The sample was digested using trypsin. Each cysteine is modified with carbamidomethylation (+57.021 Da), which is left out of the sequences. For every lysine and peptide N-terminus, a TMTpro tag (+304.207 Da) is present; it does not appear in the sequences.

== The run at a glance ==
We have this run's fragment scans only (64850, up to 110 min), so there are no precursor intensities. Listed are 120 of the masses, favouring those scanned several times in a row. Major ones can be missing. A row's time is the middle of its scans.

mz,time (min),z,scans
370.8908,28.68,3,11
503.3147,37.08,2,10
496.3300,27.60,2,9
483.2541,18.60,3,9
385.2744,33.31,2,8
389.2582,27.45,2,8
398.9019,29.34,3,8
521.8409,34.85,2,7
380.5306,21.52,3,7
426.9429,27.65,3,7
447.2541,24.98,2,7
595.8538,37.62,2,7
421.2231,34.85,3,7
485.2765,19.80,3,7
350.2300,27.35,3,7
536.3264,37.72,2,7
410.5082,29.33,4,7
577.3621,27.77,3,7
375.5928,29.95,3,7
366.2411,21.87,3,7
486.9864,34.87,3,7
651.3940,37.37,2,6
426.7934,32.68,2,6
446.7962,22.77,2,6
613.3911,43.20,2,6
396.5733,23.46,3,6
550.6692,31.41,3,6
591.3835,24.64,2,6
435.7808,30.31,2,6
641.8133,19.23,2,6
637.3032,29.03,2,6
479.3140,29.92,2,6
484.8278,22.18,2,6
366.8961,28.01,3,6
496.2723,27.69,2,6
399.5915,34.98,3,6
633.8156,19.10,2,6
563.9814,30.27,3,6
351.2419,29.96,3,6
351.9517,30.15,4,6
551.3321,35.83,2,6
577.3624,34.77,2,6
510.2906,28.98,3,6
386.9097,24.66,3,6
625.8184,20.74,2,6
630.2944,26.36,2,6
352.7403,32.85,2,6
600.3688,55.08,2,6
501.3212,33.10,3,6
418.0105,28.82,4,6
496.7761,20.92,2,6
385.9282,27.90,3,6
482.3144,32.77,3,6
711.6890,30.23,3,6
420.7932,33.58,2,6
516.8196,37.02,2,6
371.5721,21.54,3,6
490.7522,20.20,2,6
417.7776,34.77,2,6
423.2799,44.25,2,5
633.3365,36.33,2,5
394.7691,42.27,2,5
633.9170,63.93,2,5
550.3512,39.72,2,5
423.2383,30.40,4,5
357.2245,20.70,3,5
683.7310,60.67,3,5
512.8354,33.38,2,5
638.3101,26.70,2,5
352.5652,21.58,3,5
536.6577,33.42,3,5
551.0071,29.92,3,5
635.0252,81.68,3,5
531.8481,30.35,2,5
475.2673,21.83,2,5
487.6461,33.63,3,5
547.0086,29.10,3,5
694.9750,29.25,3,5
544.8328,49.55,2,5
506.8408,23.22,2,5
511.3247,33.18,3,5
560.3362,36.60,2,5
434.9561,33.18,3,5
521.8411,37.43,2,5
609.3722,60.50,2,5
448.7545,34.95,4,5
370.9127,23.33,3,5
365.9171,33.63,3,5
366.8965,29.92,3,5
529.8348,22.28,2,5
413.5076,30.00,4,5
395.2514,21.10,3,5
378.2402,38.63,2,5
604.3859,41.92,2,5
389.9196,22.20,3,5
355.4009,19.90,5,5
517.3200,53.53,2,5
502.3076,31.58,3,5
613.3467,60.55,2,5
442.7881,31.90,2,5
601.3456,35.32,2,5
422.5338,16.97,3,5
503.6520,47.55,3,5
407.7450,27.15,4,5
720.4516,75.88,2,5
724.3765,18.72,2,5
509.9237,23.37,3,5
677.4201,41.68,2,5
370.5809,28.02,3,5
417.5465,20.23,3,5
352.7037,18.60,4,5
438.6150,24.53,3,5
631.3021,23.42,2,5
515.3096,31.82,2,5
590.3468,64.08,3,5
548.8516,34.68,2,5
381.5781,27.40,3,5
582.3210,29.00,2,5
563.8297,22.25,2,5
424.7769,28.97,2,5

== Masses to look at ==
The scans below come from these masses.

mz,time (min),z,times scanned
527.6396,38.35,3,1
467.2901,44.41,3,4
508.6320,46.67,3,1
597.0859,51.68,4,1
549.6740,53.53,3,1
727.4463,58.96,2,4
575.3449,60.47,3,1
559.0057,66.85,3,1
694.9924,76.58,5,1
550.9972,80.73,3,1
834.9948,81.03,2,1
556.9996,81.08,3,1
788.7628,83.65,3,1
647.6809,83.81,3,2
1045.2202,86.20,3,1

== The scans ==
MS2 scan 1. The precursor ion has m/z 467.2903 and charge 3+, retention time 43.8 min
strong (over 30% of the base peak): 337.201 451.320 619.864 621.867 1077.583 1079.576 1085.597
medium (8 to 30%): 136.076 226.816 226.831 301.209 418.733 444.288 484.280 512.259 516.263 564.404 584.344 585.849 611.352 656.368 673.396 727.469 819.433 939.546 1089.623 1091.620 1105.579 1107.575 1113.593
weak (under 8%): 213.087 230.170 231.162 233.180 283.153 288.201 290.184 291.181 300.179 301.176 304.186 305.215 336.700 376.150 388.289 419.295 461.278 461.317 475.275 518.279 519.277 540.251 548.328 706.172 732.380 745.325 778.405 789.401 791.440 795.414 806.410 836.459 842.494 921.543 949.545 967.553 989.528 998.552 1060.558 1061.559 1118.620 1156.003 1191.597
Best candidate: not identified

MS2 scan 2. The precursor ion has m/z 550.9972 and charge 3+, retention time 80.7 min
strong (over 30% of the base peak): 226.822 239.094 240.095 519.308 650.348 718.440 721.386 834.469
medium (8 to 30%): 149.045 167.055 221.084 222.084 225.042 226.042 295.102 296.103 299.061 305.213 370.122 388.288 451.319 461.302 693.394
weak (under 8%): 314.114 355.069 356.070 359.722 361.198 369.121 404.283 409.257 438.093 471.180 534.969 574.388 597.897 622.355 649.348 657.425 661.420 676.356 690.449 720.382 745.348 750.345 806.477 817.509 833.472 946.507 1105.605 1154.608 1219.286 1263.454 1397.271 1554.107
Best candidate: VDMALVGD(-18.01)IK
Confidence: 90%
Peak annotations: 305.21 whole tag; 359.72 y4++; 404.28 b1; 409.26 y5++; 451.32 y1; 519.31 b2; 622.36 a3; 650.35 b3; 661.42 y3; 693.39 a4; 718.44 y4; 721.39 b4; 806.48 a5; 817.51 y5; 834.47 b5

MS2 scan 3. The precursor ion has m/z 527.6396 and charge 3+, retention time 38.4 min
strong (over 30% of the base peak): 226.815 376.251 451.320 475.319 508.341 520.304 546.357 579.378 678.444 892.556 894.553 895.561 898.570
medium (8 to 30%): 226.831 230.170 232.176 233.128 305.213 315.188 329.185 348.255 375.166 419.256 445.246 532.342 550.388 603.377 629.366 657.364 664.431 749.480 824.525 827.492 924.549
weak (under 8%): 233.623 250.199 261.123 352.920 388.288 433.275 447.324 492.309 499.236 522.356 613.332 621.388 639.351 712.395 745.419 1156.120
Best candidate: NTHPYNVK
Confidence: 99%
Peak annotations: 305.21 whole tag; 329.19 b3++; 375.17 PYN internal; 419.26 b1; 451.32 y1; 492.31 a2; 520.30 b2; 550.39 y2; 629.37 a3; 639.35 b3-H2O; 657.36 b3; 664.43 y3; 827.49 y4; 924.55 y5

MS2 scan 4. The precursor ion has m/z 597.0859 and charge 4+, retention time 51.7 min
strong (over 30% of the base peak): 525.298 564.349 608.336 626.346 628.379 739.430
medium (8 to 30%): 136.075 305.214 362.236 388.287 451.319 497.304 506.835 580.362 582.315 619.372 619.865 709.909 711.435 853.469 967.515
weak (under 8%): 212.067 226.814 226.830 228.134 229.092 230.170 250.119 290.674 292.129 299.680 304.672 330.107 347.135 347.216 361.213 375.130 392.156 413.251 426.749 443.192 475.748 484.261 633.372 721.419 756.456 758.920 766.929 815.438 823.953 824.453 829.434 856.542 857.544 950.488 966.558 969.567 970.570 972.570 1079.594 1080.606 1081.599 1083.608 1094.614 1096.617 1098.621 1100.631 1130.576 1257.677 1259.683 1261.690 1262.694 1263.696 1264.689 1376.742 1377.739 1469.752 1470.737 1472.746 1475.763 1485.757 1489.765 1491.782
Best candidate: GYTINNYQDKEK
Confidence: 99%
Peak annotations: 136.08 immonium Y; 228.13 IN internal; 229.09 NN internal; 292.13 YQ internal; 305.21 whole tag; 362.24 b1; 392.16 NNY internal; 451.32 y1; 497.30 a2; 506.84 y3++; 525.30 b2; 564.35 y4++; 580.36 y2; 608.34 b3-H2O; 619.37 y5-H2O++; 619.87 y5-NH3++; 626.35 b3; 628.38 y5++; 709.91 y6++; 711.44 a4; 721.42 b4-H2O; 739.43 b4; 766.93 y7++; 815.44 y8-NH3++; 823.95 y8++; 824.45 y8++ isotope; 853.47 b5; 950.49 b6-NH3; 967.52 b6; 1130.58 b7

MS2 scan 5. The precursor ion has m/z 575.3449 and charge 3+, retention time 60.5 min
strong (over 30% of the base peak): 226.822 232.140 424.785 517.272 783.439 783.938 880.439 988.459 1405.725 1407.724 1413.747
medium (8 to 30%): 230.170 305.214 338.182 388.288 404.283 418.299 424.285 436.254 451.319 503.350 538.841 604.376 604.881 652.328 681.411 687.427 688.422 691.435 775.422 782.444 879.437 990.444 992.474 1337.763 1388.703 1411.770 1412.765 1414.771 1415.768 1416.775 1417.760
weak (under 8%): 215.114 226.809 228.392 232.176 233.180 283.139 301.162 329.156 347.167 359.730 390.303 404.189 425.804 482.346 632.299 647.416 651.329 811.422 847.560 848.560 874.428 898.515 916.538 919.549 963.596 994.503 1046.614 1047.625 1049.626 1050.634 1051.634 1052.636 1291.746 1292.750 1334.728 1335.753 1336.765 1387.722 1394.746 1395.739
Best candidate: IKIEDLGN(+0.98)GR
Confidence: 99%
Peak annotations: 215.11 y2-NH3; 232.14 y2; 305.21 whole tag; 329.16 y3-H2O; 347.17 y3; 390.30 a1; 404.19 y4; 418.30 b1; 425.80 b2++; 482.35 b3++; 517.27 y5; 604.38 b5++; 604.88 b5++ isotope; 632.30 y6; 874.43 y8

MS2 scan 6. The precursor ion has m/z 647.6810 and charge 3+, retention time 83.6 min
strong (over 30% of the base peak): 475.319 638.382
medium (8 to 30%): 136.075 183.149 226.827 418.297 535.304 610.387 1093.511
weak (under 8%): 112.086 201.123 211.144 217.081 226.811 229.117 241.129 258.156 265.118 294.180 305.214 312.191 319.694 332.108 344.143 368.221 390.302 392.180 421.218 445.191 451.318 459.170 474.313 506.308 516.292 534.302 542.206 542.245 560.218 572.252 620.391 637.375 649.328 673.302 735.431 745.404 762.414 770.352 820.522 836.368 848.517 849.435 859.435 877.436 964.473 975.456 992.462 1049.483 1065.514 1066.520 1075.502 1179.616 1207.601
Best candidate: LGYPITDDLDIYT(-18.01)R
Confidence: 90%
Peak annotations: 112.09 immonium R-NH3; 136.08 immonium Y; 183.15 PI-CO internal; 201.12 DL-CO internal; 211.14 PI internal; 217.08 TD internal; 229.12 DL internal; 241.13 y2-NH3; 258.16 y2; 294.18 PIT-H2O internal; 305.21 whole tag; 312.19 PIT internal; 332.11 TDD internal; 344.14 DDL internal; 390.30 a1; 392.18 DIY internal; 418.30 b1; 421.22 y3; 445.19 ITDD internal; 459.17 DDLD internal; 475.32 b2; 516.29 y4-H2O; 534.30 y4; 542.25 PITDD internal; 610.39 a3; 638.38 b3; 649.33 y5; 735.43 b4; 762.41 y6; 820.52 a5; 848.52 b5; 859.44 y7-H2O; 877.44 y7; 992.46 y8; 1075.50 y9-H2O; 1093.51 y9; 1179.62 b8

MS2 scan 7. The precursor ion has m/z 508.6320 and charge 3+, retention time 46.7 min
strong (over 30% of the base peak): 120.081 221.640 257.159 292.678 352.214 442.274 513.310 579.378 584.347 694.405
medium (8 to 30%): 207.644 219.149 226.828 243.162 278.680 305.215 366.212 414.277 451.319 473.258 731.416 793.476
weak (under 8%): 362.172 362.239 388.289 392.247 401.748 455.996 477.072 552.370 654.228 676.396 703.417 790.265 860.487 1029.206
Best candidate: HAAFVDAGK
Confidence: 99%
Peak annotations: 120.08 immonium F; 221.64 b1++; 257.16 b2++; 292.68 b3++; 305.22 whole tag; 362.17 FVD internal; 366.21 b4++; 414.28 a1; 442.27 b1; 451.32 y1; 473.26 b6++; 513.31 b2; 579.38 y3; 584.35 b3; 676.40 y4-H2O; 694.41 y4; 703.42 a4; 731.42 b4; 793.48 y5

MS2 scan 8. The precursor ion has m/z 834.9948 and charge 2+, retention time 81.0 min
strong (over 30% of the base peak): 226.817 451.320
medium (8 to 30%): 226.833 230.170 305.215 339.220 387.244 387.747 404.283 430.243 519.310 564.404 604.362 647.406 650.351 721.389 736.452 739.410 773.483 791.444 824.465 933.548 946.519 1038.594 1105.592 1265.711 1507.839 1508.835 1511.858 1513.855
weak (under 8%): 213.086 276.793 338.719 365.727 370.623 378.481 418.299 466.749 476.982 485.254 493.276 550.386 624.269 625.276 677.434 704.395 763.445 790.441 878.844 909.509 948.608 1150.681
Compared with scan 2, this peptide measures about 18.01 Da heavier. Shared peaks include that scan's b1, b2, b3, b4 and y1. Moved by the same mass: scan 2's y4 to 736.45.
Best candidate: VDMALVGDIK
Confidence: 99%
Peak annotations: 305.22 whole tag; 404.28 b1; 451.32 y1; 519.31 b2; 564.40 y2; 650.35 b3; 721.39 b4; 736.45 y4; 933.55 b6; 948.61 y6; 1105.59 b8; 1150.68 y8; 1265.71 y9

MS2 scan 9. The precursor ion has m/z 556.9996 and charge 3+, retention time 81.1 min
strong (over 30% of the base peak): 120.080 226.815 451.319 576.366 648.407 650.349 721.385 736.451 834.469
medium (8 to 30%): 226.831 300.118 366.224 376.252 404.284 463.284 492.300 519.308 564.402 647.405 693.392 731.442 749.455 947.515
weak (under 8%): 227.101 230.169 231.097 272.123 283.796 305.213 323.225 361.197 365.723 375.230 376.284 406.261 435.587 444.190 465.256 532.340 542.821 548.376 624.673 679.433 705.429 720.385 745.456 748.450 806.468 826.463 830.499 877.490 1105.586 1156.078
Same neutral mass as scan 8, in a different charge state and at about the same time. Recurring here: that scan's b1, b2, b3, b4, b8, y1, y2 and y4.
Best candidate: VDMALVGDIK
Confidence: 99%
Peak annotations: 272.12 VGD internal; 305.21 whole tag; 376.28 a1; 404.28 b1; 451.32 y1; 519.31 b2; 564.40 y2; 650.35 b3; 679.43 y3; 693.39 a4; 721.39 b4; 736.45 y4; 834.47 b5; 1105.59 b8

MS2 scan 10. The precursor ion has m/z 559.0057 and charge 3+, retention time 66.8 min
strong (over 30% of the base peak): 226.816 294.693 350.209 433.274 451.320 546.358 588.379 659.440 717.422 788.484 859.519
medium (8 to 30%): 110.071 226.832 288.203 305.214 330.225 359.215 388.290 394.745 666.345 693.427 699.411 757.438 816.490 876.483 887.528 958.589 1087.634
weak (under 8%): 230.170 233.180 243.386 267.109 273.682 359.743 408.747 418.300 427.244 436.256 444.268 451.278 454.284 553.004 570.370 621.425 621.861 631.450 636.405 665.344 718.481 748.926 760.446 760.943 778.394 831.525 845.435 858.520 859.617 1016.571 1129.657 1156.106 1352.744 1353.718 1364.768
Best candidate: QLLEAVEHK
Confidence: 99%
Peak annotations: 110.07 immonium H; 267.11 EH internal; 294.69 y2++; 305.21 whole tag; 350.21 y3-H2O++; 359.22 y3++; 408.75 y4++; 433.27 b1; 444.27 y5++; 451.32 y1; 546.36 b2; 553.00 prec-H2O+++; 570.37 y2-H2O; 588.38 y2; 631.45 a3; 659.44 b3; 699.41 y3-H2O; 717.42 y3; 788.48 b4; 816.49 y4; 831.53 a5; 859.52 b5; 887.53 y5; 958.59 b6; 1016.57 y6; 1087.63 b7; 1129.66 y7

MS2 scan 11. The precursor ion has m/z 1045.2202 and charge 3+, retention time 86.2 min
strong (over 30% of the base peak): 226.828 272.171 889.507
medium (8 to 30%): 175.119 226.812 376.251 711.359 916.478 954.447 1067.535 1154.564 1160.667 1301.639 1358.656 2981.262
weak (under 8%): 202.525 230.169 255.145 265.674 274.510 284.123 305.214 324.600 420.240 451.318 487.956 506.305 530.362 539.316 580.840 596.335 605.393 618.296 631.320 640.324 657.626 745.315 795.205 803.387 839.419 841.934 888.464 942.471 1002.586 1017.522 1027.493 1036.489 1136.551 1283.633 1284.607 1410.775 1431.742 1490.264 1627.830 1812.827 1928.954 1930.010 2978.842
Best candidate: AYGDQDLSFGPEYIIPKPFDPR
Confidence: 99%
Peak annotations: 175.12 y1; 255.15 y2-NH3; 272.17 y2; 284.12 GPE internal; 305.21 whole tag; 376.25 b1; 530.36 PK internal; 539.32 b2; 580.84 y7++; 596.34 b3; 631.32 y5; 711.36 b4; 839.42 b5; 889.51 PKPFD internal; 954.45 b6; 1067.54 b7; 1136.55 b8-H2O; 1154.56 b8; 1160.67 y7; 1283.63 b9-H2O; 1284.61 b9-NH3; 1301.64 b9; 1358.66 b10; 1431.74 b20++

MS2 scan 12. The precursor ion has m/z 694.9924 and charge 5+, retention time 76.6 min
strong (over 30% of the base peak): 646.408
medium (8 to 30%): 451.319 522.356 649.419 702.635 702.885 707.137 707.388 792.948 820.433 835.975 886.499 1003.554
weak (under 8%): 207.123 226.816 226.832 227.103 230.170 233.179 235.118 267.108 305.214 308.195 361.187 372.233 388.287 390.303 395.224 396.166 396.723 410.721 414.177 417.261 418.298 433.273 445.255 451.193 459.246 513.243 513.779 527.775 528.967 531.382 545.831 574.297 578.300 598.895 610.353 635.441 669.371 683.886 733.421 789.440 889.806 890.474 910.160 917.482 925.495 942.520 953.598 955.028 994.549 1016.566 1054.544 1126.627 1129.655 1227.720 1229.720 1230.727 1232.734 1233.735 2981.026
Best candidate: LLDPPLHEFVPHTDEETKELAK
Confidence: 99%
Peak annotations: 207.12 PH-CO internal; 235.12 PH internal; 267.11 HE internal; 305.21 whole tag; 308.20 PPL internal; 390.30 a1; 396.17 HEF-H2O internal; 414.18 HEF internal; 418.30 b1; 445.26 PPLH internal; 451.19 PHTD internal; 451.32 y1; 513.24 HEFV internal; 522.36 y2; 531.38 b2; 545.83 b7++; 574.30 PPLHE internal; 598.90 y5++; 610.35 b8++; 635.44 y3; 646.41 b3; 649.42 y6++; 669.37 y12+++; 683.89 b9++; 733.42 b10++; 835.98 y9++; 886.50 y10++; 910.16 y18+++; 942.52 y19+++; 953.60 b6; 955.03 y11++; 994.55 y12-H2O++; 1003.55 y12++; 1126.63 y14++

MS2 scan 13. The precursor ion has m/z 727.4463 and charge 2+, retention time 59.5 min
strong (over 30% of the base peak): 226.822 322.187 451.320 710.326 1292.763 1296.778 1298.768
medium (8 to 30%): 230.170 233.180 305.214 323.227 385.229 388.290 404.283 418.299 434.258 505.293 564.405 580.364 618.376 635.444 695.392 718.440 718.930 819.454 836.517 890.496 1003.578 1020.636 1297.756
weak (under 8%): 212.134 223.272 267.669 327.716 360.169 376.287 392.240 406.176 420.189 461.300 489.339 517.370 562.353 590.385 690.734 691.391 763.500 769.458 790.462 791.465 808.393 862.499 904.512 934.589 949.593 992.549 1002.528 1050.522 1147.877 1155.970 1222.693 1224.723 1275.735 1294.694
Best candidate: EALSNALK
Confidence: 99%
Peak annotations: 305.21 whole tag; 434.26 b1; 451.32 y1; 505.29 b2; 564.41 y2; 590.39 a3; 618.38 b3; 635.44 y3; 718.44 prec-H2O++; 718.93 prec-NH3++; 791.47 a5; 819.45 b5; 836.52 y5; 862.50 a6; 890.50 b6; 949.59 y6; 1003.58 b7; 1020.64 y7
Probably mixed in: SLADVNVK (2+, m/z 727.45): 691.39 b4; 763.50 y4; 790.46 b5; 904.51 b6

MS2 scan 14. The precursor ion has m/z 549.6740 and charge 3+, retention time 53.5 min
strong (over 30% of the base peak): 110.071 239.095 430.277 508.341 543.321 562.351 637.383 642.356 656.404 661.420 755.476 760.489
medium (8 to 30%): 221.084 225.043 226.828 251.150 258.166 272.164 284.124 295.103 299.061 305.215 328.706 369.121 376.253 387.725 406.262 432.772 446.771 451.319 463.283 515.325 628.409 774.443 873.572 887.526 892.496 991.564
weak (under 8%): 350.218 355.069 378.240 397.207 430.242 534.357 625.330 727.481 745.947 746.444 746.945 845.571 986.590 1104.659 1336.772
Best candidate: ASVVVLHEGK
Confidence: 99%
Peak annotations: 110.07 immonium H; 305.22 whole tag; 350.22 VLH internal; 376.25 b1; 387.73 y4++; 451.32 y1; 463.28 b2; 508.34 y2; 534.36 a3; 562.35 b3; 637.38 y3; 661.42 b4; 760.49 b5; 774.44 y4; 873.57 b6; 887.53 y5; 986.59 y6
Probably mixed in: THIVHLPDAIAR (3+, m/z 549.66): 430.28 y4; 543.32 b2; 642.36 y6; 656.40 b3; 755.48 b4; 892.50 y8; 991.56 y9

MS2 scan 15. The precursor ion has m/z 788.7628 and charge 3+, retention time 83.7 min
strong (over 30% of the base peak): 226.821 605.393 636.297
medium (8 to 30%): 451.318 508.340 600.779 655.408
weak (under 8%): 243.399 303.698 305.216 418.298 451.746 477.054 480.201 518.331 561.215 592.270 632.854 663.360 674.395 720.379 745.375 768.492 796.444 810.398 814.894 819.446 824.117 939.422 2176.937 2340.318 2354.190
Best candidate: AEGTM(+15.99)EFNALLYVPGK
Confidence: 90%
Peak annotations: 305.22 whole tag; 451.32 y1; 508.34 y2; 605.39 y3; 663.36 b4; 810.40 b5

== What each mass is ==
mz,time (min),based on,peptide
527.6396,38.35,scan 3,NTHPYNVK
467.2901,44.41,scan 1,no label
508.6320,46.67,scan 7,HAAFVDAGK
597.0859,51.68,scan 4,GYTINNYQDKEK
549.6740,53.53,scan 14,ASVVVLHEGK
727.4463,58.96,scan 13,EALSNALK
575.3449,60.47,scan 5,IKIEDLGN(+0.98)GR
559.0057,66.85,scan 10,QLLEAVEHK
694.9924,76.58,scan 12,LLDPPLHEFVPHTDEETKELAK
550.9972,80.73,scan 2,VDMALVGD(-18.01)IK
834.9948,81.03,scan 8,VDMALVGDIK
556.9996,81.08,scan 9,VDMALVGDIK
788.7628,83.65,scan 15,AEGTM(+15.99)EFNALLYVPGK
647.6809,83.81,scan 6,LGYPITDDLDIYT(-18.01)R
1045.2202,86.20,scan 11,AYGDQDLSFGPEYIIPKPFDPR